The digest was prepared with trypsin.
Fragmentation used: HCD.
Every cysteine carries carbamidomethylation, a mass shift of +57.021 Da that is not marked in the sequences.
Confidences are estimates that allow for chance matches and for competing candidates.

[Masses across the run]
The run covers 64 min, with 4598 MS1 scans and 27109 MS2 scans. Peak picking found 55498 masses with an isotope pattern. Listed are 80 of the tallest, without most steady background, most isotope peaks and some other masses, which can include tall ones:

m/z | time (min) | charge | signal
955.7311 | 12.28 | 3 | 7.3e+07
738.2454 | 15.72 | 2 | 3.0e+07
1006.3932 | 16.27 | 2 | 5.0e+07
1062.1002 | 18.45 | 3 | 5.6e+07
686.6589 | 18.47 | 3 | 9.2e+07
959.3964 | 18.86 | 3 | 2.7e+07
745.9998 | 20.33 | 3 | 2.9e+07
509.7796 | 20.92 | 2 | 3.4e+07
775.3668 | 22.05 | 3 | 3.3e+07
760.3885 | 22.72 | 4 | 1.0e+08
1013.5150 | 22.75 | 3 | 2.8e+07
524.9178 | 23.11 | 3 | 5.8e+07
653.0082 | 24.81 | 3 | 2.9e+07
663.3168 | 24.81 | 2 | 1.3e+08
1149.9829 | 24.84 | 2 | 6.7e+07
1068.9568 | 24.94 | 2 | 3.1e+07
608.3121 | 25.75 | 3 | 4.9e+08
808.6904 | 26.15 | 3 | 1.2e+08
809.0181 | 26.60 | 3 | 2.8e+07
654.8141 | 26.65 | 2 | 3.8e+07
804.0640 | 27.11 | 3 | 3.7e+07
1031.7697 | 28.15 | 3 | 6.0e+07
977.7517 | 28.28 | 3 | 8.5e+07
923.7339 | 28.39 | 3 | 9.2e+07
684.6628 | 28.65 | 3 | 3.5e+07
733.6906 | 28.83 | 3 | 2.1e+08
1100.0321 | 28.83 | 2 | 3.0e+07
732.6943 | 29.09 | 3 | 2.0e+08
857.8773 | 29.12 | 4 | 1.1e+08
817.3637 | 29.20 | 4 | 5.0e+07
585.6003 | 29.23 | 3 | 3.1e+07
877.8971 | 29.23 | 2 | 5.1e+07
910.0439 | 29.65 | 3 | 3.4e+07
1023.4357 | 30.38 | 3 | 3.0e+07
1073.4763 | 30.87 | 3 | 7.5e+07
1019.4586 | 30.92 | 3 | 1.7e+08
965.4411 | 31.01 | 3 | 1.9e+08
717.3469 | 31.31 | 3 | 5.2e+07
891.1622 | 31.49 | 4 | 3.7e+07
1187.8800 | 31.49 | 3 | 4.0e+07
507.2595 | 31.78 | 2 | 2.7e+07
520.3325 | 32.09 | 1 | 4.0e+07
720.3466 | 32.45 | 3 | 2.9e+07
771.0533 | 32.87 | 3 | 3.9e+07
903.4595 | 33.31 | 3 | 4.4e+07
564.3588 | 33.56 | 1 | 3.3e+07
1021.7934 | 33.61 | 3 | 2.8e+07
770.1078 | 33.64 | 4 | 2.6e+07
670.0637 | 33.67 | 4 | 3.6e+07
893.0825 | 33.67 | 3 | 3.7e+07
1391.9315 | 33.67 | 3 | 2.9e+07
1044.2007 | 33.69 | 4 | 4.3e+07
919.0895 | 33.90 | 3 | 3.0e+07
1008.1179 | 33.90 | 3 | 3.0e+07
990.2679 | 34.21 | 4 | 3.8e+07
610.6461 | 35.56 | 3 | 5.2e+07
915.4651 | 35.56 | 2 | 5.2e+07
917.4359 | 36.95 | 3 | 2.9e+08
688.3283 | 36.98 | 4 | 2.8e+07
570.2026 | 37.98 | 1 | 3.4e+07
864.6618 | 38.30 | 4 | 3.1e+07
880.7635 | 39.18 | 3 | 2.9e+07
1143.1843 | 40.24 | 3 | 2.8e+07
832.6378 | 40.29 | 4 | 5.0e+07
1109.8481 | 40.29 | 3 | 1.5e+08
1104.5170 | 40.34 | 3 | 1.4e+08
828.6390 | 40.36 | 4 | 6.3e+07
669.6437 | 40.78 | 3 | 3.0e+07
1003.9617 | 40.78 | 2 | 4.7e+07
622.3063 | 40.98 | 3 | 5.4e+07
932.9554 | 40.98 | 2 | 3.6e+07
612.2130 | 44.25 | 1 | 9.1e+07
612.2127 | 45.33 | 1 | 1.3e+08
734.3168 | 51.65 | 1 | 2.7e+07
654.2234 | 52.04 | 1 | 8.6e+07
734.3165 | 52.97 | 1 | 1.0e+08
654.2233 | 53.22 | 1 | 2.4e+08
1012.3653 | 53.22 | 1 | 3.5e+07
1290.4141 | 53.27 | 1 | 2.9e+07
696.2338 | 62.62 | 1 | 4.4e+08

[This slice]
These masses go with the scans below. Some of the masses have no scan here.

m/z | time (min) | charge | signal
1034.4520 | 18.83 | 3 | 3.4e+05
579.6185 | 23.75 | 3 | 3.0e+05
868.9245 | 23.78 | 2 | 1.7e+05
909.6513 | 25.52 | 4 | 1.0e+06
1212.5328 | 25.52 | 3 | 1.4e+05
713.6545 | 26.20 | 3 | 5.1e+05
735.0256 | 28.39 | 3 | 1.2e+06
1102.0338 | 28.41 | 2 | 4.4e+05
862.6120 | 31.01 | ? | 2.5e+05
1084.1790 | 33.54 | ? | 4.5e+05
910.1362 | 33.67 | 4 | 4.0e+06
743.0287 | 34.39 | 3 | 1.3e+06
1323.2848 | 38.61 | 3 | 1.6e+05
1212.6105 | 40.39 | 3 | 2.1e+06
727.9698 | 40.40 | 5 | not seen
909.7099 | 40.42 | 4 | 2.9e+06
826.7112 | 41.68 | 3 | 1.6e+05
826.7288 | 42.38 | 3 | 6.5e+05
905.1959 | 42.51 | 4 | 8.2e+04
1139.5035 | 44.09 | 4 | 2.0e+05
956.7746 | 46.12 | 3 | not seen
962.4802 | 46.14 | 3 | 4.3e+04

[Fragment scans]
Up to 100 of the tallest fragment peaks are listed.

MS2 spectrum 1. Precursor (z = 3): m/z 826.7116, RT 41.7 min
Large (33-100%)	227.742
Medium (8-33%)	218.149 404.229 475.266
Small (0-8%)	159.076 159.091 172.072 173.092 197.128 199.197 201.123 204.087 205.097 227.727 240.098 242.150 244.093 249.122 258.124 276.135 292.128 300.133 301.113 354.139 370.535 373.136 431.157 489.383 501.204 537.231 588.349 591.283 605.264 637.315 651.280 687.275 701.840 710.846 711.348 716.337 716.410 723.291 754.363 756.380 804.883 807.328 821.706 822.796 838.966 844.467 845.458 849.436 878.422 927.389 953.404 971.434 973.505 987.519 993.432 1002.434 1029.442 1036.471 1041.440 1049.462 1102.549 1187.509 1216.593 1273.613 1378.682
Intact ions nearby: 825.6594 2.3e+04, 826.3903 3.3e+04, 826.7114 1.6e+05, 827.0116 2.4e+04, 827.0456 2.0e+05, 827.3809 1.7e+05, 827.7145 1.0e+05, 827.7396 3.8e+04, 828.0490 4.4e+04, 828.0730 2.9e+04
Potential peptides:
1. ASSSGFADFTSFGNEEQQLAWAK, 99%
Assigned peaks: b2 = 159.076 | imm. W = 159.091 | y2-NH3 = 201.123 | y2 = 218.149 | GFA internal = 276.135 | SGF internal = 292.128 | GNE internal = 301.113 | NEE internal = 373.136 | y3 = 404.229 | y4 = 475.266 | b6 = 537.231 | y5 = 588.349 | y11^2 = 637.315 | y12-H2O^2 = 701.840 | y12^2 = 710.846 | y12^2+i = 711.348 | y6 = 716.410 | b8 = 723.291 | y13^2 = 754.363 | y14^2 = 804.883 | y7 = 844.467 | y15^2 = 878.422 | b10-H2O = 953.404 | y8 = 973.505 | y18-NH3^2 = 1036.471 | y9 = 1102.549 | b12-H2O = 1187.509 | y10 = 1216.593 | y11 = 1273.613

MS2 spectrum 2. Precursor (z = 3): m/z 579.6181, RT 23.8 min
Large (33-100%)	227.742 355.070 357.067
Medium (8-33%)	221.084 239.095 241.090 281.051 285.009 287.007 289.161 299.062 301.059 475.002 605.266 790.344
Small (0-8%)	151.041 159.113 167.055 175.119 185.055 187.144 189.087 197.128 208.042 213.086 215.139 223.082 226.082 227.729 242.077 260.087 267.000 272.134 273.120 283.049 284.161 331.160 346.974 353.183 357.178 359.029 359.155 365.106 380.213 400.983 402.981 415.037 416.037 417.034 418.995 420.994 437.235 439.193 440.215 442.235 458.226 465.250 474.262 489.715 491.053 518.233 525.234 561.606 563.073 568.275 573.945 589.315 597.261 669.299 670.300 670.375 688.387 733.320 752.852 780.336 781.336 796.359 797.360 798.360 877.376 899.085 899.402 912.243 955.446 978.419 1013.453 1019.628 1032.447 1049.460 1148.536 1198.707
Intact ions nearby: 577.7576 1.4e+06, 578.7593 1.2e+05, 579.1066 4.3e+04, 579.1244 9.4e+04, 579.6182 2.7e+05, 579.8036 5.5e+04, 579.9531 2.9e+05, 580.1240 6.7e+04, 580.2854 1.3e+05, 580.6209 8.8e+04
Potential peptides:
1. ITSSSLVATSGQSNDNR, 99%
Assigned peaks: y1 = 175.119 | a2 = 187.144 | b2-H2O = 197.128 | b2 = 215.139 | y2-NH3 = 272.134 | b3-H2O = 284.161 | y2 = 289.161 | y8^2 = 439.193 | b5-H2O = 458.226 | y9^2 = 489.715 | y4 = 518.233 | y10^2 = 525.234 | parent-NH3^3 = 573.945 | b6 = 589.315 | y5 = 605.266 | b7-H2O = 670.375 | b7 = 688.387 | y6 = 733.320 | y15-H2O^2 = 752.852 | y7 = 790.344 | y8 = 877.376 | y9 = 978.419 | y10 = 1049.460 | y11 = 1148.536

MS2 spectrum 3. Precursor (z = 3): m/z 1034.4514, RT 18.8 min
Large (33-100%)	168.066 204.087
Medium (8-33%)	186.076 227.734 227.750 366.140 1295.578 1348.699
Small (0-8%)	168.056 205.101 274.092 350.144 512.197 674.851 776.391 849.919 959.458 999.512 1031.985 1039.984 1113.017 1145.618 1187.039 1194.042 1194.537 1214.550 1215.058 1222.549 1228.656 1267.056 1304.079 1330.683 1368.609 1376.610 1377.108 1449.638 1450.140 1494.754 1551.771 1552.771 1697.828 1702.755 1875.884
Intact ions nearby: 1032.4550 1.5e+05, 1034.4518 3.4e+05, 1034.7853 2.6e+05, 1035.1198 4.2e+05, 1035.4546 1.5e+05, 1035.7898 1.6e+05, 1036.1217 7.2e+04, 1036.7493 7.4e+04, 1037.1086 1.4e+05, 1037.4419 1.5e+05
Potential peptides: unassigned

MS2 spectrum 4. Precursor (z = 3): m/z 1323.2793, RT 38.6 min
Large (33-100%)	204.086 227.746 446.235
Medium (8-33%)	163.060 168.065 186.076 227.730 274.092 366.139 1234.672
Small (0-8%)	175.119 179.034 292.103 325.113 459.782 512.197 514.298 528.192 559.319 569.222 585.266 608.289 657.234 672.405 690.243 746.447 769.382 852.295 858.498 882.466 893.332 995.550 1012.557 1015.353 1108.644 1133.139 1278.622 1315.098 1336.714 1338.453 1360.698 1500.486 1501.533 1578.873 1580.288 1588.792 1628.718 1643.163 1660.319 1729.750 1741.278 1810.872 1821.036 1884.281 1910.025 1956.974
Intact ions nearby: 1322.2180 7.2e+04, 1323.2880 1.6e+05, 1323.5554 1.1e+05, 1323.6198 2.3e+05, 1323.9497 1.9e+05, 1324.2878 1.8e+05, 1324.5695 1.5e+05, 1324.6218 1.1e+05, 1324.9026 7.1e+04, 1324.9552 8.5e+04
Potential peptides:
1. IAQEGGAAALLIANNSVLIPSSR plus an N-glycan near 1703 Da; its composition is open, 90%
Assigned peaks: oxonium HexNAc-2H2O = 168.065 | y1 = 175.119 | oxonium HexNAc-H2O = 186.076 | oxonium HexNAc = 204.086 | oxonium HexHexNAc = 366.139 | y4 = 446.235 | oxonium Hex2HexNAc = 528.192 | y5 = 559.319 | y6 = 672.405 | b9 = 769.382 | y8 = 858.498 | b10 = 882.466 | b11 = 995.550 | b12 = 1108.644 | Y0^2 = 1133.139 | Y1^2 = 1234.672

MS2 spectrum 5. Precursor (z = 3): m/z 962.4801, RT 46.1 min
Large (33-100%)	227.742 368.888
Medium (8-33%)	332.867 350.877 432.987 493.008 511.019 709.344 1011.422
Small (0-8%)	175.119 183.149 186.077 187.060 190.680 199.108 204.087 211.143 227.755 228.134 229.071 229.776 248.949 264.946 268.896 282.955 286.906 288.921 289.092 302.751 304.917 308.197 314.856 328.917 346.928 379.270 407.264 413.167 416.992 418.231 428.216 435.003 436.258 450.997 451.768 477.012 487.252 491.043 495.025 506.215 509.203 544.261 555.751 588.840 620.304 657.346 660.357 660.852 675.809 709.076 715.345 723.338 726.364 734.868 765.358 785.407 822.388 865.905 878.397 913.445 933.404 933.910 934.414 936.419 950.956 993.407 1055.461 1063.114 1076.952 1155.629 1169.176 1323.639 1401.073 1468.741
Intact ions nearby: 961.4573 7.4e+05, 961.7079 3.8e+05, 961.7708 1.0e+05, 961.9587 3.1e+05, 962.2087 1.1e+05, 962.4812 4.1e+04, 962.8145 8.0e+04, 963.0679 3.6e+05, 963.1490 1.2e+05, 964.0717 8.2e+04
Potential peptides:
1. ETEALLQSIGISPEPPLVPTPMS(+79.97)PSSK, 85%
Assigned peaks: b4-H2O = 413.167 | y4 = 418.231 | y5-H3PO4 = 487.252 | y9^2 = 506.215 | b5 = 544.261 | y10^2 = 555.751 | b6 = 657.346 | y13-H3PO4^2 = 660.357 | y13-H3PO4^2+i = 660.852 | y13^2 = 709.344 | y7-H3PO4 = 715.345 | y14-NH3^2 = 765.358 | b7 = 785.407 | y15^2 = 822.388 | y16^2 = 865.905 | y9-H3PO4 = 913.445 | y18^2 = 950.956 | y9-H2O = 993.407 | y9 = 1011.422 | b11 = 1155.629 | b14 = 1468.741

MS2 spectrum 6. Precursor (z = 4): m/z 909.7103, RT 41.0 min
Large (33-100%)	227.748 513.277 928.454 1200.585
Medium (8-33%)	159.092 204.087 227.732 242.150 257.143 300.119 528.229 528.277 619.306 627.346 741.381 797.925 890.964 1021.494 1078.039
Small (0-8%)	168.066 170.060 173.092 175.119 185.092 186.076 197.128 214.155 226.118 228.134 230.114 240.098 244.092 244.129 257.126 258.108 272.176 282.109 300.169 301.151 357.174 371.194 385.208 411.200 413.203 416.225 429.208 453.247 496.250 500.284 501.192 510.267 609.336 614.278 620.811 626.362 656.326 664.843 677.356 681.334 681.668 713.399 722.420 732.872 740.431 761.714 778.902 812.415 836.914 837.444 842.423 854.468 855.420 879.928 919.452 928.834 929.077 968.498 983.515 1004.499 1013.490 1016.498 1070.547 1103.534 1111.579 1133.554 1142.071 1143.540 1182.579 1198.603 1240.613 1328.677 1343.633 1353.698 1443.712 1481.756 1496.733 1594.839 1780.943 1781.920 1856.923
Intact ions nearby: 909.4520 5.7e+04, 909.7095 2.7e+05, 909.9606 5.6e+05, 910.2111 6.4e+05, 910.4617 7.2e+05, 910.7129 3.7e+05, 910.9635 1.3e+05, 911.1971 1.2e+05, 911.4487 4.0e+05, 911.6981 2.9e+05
Potential peptides:
1. TAGAQVVLNEQELQLWPSDLDKPSSSESLPPGSR, 99%
Assigned peaks: imm. W = 159.092 | b2 = 173.092 | y1 = 175.119 | PS internal = 185.092 | LQ-CO internal = 214.155 | QV internal = 228.134 | b3 = 230.114 | EQ-H2O internal = 240.098 | LQ internal = 242.150 | NE internal = 244.092 | DK internal = 244.129 | GAQ internal = 257.126 | y5^2 = 257.143 | EQ internal = 258.108 | LW-CO internal = 272.176 | PSD-H2O internal = 282.109 | PSD internal = 300.119 | LW internal = 300.169 | b4 = 301.151 | LNE internal = 357.174 | QEL internal = 371.194 | b5-H2O = 411.200 | y8-NH3^2 = 413.203 | y4 = 416.225 | b5 = 429.208 | y5-NH3 = 496.250 | a6 = 500.284 | NEQE internal = 501.192 | b6-H2O = 510.267 | y5 = 513.277 | PSDLD internal = 528.229 | b6 = 528.277 | b7-H2O = 609.336 | y18^3 = 619.306 | y6 = 626.362 | b7 = 627.346 | y13-NH3^2 = 656.326 | y13^2 = 664.843 | y19^3 = 681.334 | y19^3+i = 681.668 | y7 = 713.399 | b8-H2O = 722.420 | b8 = 740.431 | y21^3 = 761.714 | y15^2 = 778.902 | b9-NH3 = 837.444 | b9 = 854.468 | y17^2 = 879.928 | y18-H2O^2 = 919.452 | y18^2 = 928.454 | b10 = 983.515 | y10 = 1016.498 | y19^2 = 1021.494 | y20^2 = 1078.039 | y11 = 1103.534 | b11 = 1111.579 | y21-NH3^2 = 1133.554 | y21^2 = 1142.071 | y12-H2O = 1182.579 | y22^2 = 1198.603 | y12 = 1200.585 | b12 = 1240.613 | y13 = 1328.677 | b13 = 1353.698 | y14 = 1443.712 | b14 = 1481.756 | b28-H2O^2 = 1496.733 | b15 = 1594.839

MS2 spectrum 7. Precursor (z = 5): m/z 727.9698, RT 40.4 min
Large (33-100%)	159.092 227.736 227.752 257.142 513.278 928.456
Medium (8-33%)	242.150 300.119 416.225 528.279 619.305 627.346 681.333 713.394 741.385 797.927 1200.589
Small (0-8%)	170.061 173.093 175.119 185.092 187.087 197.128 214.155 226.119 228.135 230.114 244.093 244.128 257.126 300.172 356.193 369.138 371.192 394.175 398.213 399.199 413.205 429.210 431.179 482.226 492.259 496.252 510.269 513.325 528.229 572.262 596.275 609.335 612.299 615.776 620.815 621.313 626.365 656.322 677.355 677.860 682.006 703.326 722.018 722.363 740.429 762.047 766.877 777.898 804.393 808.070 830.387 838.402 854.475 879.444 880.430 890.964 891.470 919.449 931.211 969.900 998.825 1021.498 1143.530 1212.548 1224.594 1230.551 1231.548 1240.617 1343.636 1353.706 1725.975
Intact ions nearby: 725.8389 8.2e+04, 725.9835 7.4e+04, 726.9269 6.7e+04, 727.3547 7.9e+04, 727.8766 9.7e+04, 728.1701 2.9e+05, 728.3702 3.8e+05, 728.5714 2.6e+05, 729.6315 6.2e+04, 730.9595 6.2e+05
The same neutral mass as scan 6, at another charge. Shared peaks include scan 6's y5^2, y6, y7, y12, y18^2, y18^3, y19^2 and y19^3.
Potential peptides:
1. TAGAQVVLNEQELQLWPSDLDKPSSSESLPPGSR, 99%
Assigned peaks: imm. W = 159.092 | b2 = 173.093 | y1 = 175.119 | PS internal = 185.092 | LQ-CO internal = 214.155 | QV internal = 228.135 | b3 = 230.114 | LQ internal = 242.150 | NE internal = 244.093 | DK internal = 244.128 | GAQ internal = 257.126 | y5^2 = 257.142 | PSD internal = 300.119 | LW internal = 300.172 | GAQV internal = 356.193 | QEL internal = 371.192 | y4-H2O = 398.213 | y4-NH3 = 399.199 | y8-NH3^2 = 413.205 | y4 = 416.225 | b5 = 429.210 | SDLD internal = 431.179 | y5-NH3 = 496.252 | b6-H2O = 510.269 | y5 = 513.278 | PSDLD internal = 528.229 | b6 = 528.279 | b7-H2O = 609.335 | y18^3 = 619.305 | y6 = 626.365 | b7 = 627.346 | PSDLDK internal = 656.322 | y19^3 = 681.333 | y7 = 713.394 | y14^2 = 722.363 | b8 = 740.429 | b9 = 854.475 | y18-H2O^2 = 919.449 | y18^2 = 928.456 | y19^2 = 1021.498 | y12 = 1200.589 | b12 = 1240.617 | b13 = 1353.706

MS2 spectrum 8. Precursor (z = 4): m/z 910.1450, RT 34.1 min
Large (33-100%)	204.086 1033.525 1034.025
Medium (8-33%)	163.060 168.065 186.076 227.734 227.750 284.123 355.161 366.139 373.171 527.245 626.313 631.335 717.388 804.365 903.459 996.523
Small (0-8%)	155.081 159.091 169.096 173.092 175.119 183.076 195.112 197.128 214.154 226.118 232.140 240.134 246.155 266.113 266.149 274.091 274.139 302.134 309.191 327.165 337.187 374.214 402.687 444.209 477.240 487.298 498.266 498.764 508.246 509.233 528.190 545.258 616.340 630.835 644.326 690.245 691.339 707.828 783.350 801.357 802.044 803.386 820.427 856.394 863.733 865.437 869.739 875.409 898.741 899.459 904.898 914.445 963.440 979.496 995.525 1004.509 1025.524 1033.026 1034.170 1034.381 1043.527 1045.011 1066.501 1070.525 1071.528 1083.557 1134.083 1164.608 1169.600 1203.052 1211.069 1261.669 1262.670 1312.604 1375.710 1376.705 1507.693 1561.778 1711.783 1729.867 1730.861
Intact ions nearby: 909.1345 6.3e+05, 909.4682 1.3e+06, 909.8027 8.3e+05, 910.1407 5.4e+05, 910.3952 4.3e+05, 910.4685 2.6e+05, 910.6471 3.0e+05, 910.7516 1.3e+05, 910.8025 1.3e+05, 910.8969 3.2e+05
Potential peptides:
1. QLEEATEITCN(+1216.42)QTWTELQAR, 90%
Assigned peaks: imm. W = 159.091 | oxonium HexNAc-2H2O = 168.065 | y1 = 175.119 | oxonium HexNAc-H2O = 186.076 | oxonium HexNAc = 204.086 | a2 = 214.154 | y2 = 246.155 | EAT-H2O internal = 284.123 | EAT internal = 302.134 | oxonium HexHexNAc = 366.139 | y3 = 374.214 | y4 = 487.298 | oxonium Hex2HexNAc = 528.190 | y5 = 616.340 | y6 = 717.388 | b7-H2O = 783.350 | b7 = 801.357 | y14^2 = 875.409 | y7 = 903.459 | b8 = 914.445 | y8 = 1004.509 | Y0^2 = 1211.069 | Y1^2 = 1312.604 | y12 = 1507.693

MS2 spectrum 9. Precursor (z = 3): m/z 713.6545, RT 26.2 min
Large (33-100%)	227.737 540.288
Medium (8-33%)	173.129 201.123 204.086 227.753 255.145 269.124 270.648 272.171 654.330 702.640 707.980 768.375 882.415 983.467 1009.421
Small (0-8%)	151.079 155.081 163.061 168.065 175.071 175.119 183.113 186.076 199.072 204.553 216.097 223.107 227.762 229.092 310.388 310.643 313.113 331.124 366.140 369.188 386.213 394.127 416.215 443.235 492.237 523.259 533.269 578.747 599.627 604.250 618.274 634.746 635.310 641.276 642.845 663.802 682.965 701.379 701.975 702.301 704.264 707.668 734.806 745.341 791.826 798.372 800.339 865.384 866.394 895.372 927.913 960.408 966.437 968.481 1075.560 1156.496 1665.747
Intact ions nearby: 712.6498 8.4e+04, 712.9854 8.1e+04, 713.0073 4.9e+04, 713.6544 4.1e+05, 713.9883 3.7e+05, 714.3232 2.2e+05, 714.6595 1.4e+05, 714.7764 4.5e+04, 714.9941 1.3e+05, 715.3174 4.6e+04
Potential peptides:
1. LSSQDSYNNFTNNNPGNPR, 99%
Assigned peaks: PG internal = 155.081 | a2 = 173.129 | SS internal = 175.071 | y1 = 175.119 | b2-H2O = 183.113 | b2 = 201.123 | SQ internal = 216.097 | NN internal = 229.092 | y2-NH3 = 255.145 | NPG internal = 269.124 | y5^2 = 270.648 | y2 = 272.171 | SQD-H2O internal = 313.113 | SQD internal = 331.124 | y3-NH3 = 369.188 | y3 = 386.213 | b4 = 416.215 | y4 = 443.235 | y9^2 = 492.237 | y5-NH3 = 523.259 | y5 = 540.288 | b6 = 618.274 | y6 = 654.330 | parent-NH3^3 = 707.980 | y7 = 768.375 | y8-NH3 = 865.384 | y8 = 882.415 | b8 = 895.372 | y9-NH3 = 966.437 | y9 = 983.467 | b9 = 1009.421 | b10 = 1156.496

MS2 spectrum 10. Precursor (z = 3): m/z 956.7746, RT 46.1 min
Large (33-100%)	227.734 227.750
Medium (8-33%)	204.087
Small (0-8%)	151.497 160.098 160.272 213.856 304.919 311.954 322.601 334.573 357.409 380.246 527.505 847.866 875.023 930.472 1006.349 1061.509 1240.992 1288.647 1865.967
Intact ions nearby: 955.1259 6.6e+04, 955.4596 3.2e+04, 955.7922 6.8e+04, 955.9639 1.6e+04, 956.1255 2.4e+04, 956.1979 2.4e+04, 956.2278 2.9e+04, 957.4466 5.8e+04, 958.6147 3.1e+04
Potential peptides:
1. ASSPNSTVSNNSTEGFGGIMSFASSLYR, 60%
Assigned peaks: y8 = 930.472 | y9 = 1061.509 | y12 = 1288.647

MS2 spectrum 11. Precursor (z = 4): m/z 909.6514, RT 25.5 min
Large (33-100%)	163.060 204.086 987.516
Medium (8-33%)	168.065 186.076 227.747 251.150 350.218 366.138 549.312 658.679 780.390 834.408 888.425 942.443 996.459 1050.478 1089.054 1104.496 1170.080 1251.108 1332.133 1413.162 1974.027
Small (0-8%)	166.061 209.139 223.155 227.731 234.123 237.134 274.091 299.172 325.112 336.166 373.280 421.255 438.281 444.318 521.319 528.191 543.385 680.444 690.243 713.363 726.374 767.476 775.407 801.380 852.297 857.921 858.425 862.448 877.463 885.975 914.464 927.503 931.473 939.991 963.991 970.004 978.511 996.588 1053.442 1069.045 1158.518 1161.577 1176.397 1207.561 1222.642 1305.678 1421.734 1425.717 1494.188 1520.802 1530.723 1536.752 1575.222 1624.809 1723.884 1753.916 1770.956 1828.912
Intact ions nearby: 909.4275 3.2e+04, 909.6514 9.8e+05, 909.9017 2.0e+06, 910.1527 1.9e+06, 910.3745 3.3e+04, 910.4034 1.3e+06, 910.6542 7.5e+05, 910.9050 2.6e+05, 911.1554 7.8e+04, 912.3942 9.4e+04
Potential peptides:
1. LHVAQPEN(+1864.63)DSHVALLK, 90%
Assigned peaks: oxonium HexNAc-2H2O = 168.065 | oxonium HexNAc-H2O = 186.076 | oxonium HexNAc = 204.086 | HV-CO internal = 209.139 | a2 = 223.155 | HV internal = 237.134 | b2 = 251.150 | VAQ internal = 299.172 | b3 = 350.218 | oxonium HexHexNAc = 366.138 | y3 = 373.280 | b4 = 421.255 | y4 = 444.318 | a5 = 521.319 | oxonium Hex2HexNAc = 528.191 | y5 = 543.385 | b5 = 549.312 | Y1^3 = 658.679 | y6 = 680.444 | Y2^3 = 726.374 | y7 = 767.476 | b7 = 775.407 | Y3^3 = 780.390 | Y4^3 = 834.408 | Y0^2 = 885.975 | Y5^3 = 888.425 | Y1^2 = 987.516 | Y2^2 = 1089.054 | Y3^2 = 1170.080 | y11 = 1222.642 | Y4^2 = 1251.108 | Y5^2 = 1332.133 | y13 = 1421.734 | y14 = 1520.802 | Y0 = 1770.956 | Y1 = 1974.027

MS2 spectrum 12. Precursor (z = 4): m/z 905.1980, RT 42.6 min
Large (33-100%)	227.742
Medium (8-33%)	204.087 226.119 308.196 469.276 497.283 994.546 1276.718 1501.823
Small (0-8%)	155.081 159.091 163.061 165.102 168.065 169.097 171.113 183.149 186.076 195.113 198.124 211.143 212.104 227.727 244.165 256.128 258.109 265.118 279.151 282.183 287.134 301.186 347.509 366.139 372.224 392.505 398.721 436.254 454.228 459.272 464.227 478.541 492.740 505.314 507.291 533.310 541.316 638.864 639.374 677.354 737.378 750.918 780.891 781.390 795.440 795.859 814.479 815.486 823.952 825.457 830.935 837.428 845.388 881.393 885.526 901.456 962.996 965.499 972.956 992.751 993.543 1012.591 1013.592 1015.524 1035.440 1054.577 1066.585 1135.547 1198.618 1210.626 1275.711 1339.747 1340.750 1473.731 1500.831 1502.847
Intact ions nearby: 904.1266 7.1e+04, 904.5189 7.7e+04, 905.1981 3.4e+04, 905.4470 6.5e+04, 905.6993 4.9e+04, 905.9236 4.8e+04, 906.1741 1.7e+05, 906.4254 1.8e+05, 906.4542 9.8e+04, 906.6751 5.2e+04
Potential peptides:
1. GSGSSEMIASQPASWLVQQLSPQIPQSQHPNAEK, 60%
Assigned peaks: imm. W = 159.091 | y13^2 = 737.378 | y14^2 = 780.891 | y14^2+i = 781.390 | y15^2 = 837.428 | y16^2 = 901.456 | y17^2 = 965.499 | b11 = 1035.440 | y10 = 1135.547 | y13 = 1473.731

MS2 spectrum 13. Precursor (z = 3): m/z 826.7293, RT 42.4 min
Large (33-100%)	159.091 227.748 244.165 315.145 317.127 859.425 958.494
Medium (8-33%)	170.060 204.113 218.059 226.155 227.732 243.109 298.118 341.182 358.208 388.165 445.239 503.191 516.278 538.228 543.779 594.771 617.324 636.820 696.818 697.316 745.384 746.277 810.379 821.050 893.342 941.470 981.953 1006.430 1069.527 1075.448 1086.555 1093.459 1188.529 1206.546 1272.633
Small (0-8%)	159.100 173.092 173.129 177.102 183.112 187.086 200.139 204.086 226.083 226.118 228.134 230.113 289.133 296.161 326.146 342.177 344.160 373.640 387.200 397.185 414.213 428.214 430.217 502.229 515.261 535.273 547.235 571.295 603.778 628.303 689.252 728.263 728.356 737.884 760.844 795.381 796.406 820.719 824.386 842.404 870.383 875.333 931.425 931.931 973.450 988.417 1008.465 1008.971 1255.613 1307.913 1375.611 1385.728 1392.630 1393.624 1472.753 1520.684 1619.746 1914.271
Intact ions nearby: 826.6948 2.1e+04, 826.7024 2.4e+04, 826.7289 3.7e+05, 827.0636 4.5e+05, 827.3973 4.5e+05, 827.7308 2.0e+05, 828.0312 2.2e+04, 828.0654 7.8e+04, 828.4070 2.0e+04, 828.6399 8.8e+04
Potential peptides:
1. CGVADGEGFLSIWQVNQTASNPK, 99%
Assigned peaks: imm. W = 159.091 | TA internal = 173.092 | QV-CO internal = 200.139 | b2 = 218.059 | y2-H2O = 226.155 | QV internal = 228.134 | QT internal = 230.113 | NQ internal = 243.109 | y2 = 244.165 | a3 = 289.133 | WQ internal = 315.145 | b3 = 317.127 | y3-NH3 = 341.182 | QVN internal = 342.177 | y3 = 358.208 | SIW internal = 387.200 | b4 = 388.165 | WQV internal = 414.213 | y4-NH3 = 428.214 | y8^2 = 430.217 | y4 = 445.239 | b5 = 503.191 | SIWQ internal = 515.261 | y5 = 516.278 | y10^2 = 543.779 | y6 = 617.324 | y11-NH3^2 = 628.303 | y11^2 = 636.820 | b7 = 689.252 | b8-H2O = 728.263 | y7-NH3 = 728.356 | y7 = 745.384 | b8 = 746.277 | parent-H2O^3 = 820.719 | parent-NH3^3 = 821.050 | y8-NH3 = 842.404 | y8 = 859.425 | b9-H2O = 875.333 | b9 = 893.342 | y9-NH3 = 941.470 | y9 = 958.494 | b10-H2O = 988.417 | b10 = 1006.430 | y10-NH3 = 1069.527 | b11-H2O = 1075.448 | y10 = 1086.555 | b11 = 1093.459 | b12-H2O = 1188.529 | b12 = 1206.546 | y11-NH3 = 1255.613 | y11 = 1272.633 | y12 = 1385.728 | b13 = 1392.630 | b13+i = 1393.624 | y13 = 1472.753 | b14 = 1520.684 | b15 = 1619.746

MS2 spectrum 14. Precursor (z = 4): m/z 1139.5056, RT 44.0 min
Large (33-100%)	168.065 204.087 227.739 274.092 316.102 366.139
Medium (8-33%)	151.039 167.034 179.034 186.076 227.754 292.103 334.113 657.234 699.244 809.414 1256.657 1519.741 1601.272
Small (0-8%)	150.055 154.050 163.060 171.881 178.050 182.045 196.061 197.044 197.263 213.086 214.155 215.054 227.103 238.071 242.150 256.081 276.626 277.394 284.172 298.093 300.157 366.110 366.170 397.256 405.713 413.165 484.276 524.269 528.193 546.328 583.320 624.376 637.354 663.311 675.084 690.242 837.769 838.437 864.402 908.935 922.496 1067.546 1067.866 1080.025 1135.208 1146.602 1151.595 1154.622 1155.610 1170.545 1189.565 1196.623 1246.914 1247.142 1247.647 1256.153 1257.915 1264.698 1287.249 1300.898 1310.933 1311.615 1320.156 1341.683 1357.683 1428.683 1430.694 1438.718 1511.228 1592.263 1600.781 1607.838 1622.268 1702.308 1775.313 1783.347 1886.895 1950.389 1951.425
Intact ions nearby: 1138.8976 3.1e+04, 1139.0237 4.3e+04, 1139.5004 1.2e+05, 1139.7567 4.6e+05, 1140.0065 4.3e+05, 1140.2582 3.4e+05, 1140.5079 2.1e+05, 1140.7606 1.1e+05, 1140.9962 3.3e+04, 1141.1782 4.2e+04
Potential peptides:
1. QILEGLEFN(+2245.80)LTQIPEADIHK selected as M+1, 90%
Assigned peaks: oxonium HexNAc-2H2O = 168.065 | oxonium HexNAc-H2O = 186.076 | oxonium HexNAc = 204.087 | a2 = 214.155 | PE internal = 227.103 | b2 = 242.150 | oxonium NeuAc-H2O = 274.092 | y2 = 284.172 | oxonium NeuAc = 292.103 | LEG internal = 300.157 | oxonium HexHexNAc = 366.139 | y3 = 397.256 | PEAD internal = 413.165 | b4 = 484.276 | b5-NH3 = 524.269 | oxonium Hex2HexNAc = 528.193 | y5 = 583.320 | b6-NH3 = 637.354 | oxonium HexHexNAcNeuAc = 657.234 | PEADIH internal = 663.311 | y7 = 809.414 | Y1^3 = 837.769 | y8 = 922.496 | y10 = 1151.595 | Y0^2 = 1154.622 | y11-NH3 = 1247.647 | Y1^2 = 1256.153 | Y1^2+i = 1256.657 | y11 = 1264.698 | Y2^2 = 1357.683 | Y3^2 = 1438.718 | Y4^2 = 1519.741 | Y5^2 = 1600.781 | Y5^2+i = 1601.272

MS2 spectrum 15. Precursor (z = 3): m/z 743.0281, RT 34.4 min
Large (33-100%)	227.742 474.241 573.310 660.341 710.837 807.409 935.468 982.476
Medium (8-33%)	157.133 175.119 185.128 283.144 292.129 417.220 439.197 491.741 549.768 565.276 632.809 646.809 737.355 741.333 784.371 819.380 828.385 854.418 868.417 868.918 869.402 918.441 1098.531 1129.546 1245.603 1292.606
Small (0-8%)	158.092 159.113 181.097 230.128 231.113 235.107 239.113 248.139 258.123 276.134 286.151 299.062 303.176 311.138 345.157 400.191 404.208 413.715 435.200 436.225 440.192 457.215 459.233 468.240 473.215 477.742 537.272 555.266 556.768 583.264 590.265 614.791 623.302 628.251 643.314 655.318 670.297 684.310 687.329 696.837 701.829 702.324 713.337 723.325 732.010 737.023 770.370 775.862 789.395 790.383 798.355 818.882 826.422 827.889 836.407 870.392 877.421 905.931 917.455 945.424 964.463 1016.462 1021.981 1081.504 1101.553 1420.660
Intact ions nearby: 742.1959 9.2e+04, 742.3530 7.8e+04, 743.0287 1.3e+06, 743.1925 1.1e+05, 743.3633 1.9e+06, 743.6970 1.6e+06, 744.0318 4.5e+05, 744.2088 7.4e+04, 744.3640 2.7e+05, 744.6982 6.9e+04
Potential peptides:
1. LACTHTGIQFYQFSVGNQR, 99%
Assigned peaks: a2 = 157.133 | y1-NH3 = 158.092 | y1 = 175.119 | b2 = 185.128 | FS internal = 235.107 | TH internal = 239.113 | QF-CO internal = 248.139 | QF internal = 276.134 | FY-CO internal = 283.144 | y2-NH3 = 286.151 | YQ internal = 292.129 | y2 = 303.176 | FY internal = 311.138 | b3 = 345.157 | y3-NH3 = 400.191 | y7^2 = 404.208 | y3 = 417.220 | QFY internal = 439.197 | y4-NH3 = 457.215 | y8-H2O^2 = 459.233 | y8^2 = 468.240 | y4 = 474.241 | b9^2 = 491.741 | y9^2 = 549.768 | a5 = 555.266 | b10-NH3^2 = 556.768 | b10^2 = 565.276 | y5 = 573.310 | b5 = 583.264 | y10-NH3^2 = 614.791 | y10^2 = 623.302 | y6-NH3 = 643.314 | b11^2 = 646.809 | y6 = 660.341 | b6 = 684.310 | y11^2 = 687.329 | b12-H2O^2 = 701.829 | b12-NH3^2 = 702.324 | b12^2 = 710.837 | a7 = 713.337 | b7-H2O = 723.325 | parent-H2O^3 = 737.023 | parent-NH3^3 = 737.355 | b7 = 741.333 | b13-NH3^2 = 775.862 | b13^2 = 784.371 | y7-H2O = 789.395 | y7-NH3 = 790.383 | y7 = 807.409 | b14-H2O^2 = 818.882 | b14-NH3^2 = 819.380 | a8 = 826.422 | b14^2 = 827.889 | b14^2+i = 828.385 | b8-H2O = 836.407 | b8 = 854.418 | b15-H2O^2 = 868.417 | b15-H2O^2+i = 868.918 | b15^2 = 877.421 | b16^2 = 905.931 | y8-H2O = 917.455 | y8-NH3 = 918.441 | y8 = 935.468 | b9-H2O = 964.463 | b9 = 982.476 | y17^2 = 1021.981 | y9-NH3 = 1081.504 | y9 = 1098.531 | a10 = 1101.553 | b10 = 1129.546 | y10 = 1245.603 | b11 = 1292.606 | b12 = 1420.660

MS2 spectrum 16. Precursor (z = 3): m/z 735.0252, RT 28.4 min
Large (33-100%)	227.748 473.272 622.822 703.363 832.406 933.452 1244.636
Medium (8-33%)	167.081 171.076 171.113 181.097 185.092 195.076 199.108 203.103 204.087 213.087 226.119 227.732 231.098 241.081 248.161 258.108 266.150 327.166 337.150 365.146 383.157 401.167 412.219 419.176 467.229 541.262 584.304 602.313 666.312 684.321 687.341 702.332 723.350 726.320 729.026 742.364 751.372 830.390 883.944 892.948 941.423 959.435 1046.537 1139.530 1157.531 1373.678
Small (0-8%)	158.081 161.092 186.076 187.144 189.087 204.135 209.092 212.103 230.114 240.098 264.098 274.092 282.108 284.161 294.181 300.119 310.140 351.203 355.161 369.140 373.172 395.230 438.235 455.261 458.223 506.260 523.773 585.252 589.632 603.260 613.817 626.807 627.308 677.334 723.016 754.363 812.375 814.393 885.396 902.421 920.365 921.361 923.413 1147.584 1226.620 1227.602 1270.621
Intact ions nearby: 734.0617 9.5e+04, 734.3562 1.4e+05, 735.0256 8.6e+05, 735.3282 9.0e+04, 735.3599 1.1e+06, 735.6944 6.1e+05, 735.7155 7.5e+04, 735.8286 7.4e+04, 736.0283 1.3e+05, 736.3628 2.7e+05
Potential peptides:
1. ETSTPSVQEPTLTETEPQTK, 99%
Assigned peaks: TS-CO internal = 161.092 | PS-H2O internal = 167.081 | TS-H2O internal = 171.076 | TP-CO internal = 171.113 | TP-H2O internal = 181.097 | PS internal = 185.092 | TS internal = 189.087 | TP internal = 199.108 | a2 = 203.103 | QT-H2O internal = 212.103 | b2-H2O = 213.087 | PQ internal = 226.119 | QT internal = 230.114 | b2 = 231.098 | QE-H2O internal = 240.098 | y2 = 248.161 | QE internal = 258.108 | PSV-H2O internal = 266.150 | PSV internal = 284.161 | b3-H2O = 300.119 | PQT internal = 327.166 | QEP-H2O internal = 337.150 | QEP internal = 355.161 | STPS internal = 373.172 | b4-H2O = 401.167 | PSVQ internal = 412.219 | b4 = 419.176 | y4-H2O = 455.261 | y8-H2O^2 = 458.223 | y8^2 = 467.229 | y4 = 473.272 | y9^2 = 523.773 | PSVQE internal = 541.262 | y5-H2O = 584.304 | b6-H2O = 585.252 | y5 = 602.313 | b6 = 603.260 | y11-H2O^2 = 613.817 | y11^2 = 622.822 | b7-H2O = 684.321 | y12^2 = 687.341 | b7 = 702.332 | y6 = 703.363 | parent-H2O^3 = 729.026 | y13-H2O^2 = 742.364 | y13^2 = 751.372 | b8-H2O = 812.375 | y7-H2O = 814.393 | b8 = 830.390 | y7 = 832.406 | y16-H2O^2 = 883.944 | y16^2 = 892.948 | y8 = 933.452 | b9-H2O = 941.423 | b9 = 959.435 | y9 = 1046.537 | b11-H2O = 1139.530 | y10 = 1147.584 | b11 = 1157.531 | y11-H2O = 1226.620 | y11-NH3 = 1227.602 | y11 = 1244.636 | b12 = 1270.621 | y12 = 1373.678

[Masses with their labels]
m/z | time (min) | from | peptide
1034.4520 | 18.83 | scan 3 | no label
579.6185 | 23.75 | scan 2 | ITSSSLVATSGQSNDNR
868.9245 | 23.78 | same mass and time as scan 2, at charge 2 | ITSSSLVATSGQSNDNR
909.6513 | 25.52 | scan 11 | LHVAQPEN(+1864.63)DSHVALLK
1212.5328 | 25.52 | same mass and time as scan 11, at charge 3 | LHVAQPEN(+1864.63)DSHVALLK
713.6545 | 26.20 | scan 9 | LSSQDSYNNFTNNNPGNPR
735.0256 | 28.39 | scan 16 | ETSTPSVQEPTLTETEPQTK
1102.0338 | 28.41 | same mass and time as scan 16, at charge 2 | ETSTPSVQEPTLTETEPQTK
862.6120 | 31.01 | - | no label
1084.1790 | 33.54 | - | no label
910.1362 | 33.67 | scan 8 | QLEEATEITCN(+1216.42)QTWTELQAR
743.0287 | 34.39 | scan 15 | LACTHTGIQFYQFSVGNQR
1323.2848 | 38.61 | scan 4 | IAQEGGAAALLIANNSVLIPSSR plus an N-glycan near 1703 Da; its composition is open
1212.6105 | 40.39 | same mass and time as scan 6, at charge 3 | TAGAQVVLNEQELQLWPSDLDKPSSSESLPPGSR
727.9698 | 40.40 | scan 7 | TAGAQVVLNEQELQLWPSDLDKPSSSESLPPGSR
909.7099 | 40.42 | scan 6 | TAGAQVVLNEQELQLWPSDLDKPSSSESLPPGSR
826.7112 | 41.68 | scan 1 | ASSSGFADFTSFGNEEQQLAWAK
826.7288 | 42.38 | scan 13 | CGVADGEGFLSIWQVNQTASNPK
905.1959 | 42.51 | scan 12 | GSGSSEMIASQPASWLVQQLSPQIPQSQHPNAEK (uncertain)
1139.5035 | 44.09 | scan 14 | QILEGLEFN(+2245.80)LTQIPEADIHK selected as M+1
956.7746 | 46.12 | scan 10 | ASSPNSTVSNNSTEGFGGIMSFASSLYR (uncertain)
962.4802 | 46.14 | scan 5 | ETEALLQSIGISPEPPLVPTPMS(+79.97)PSSK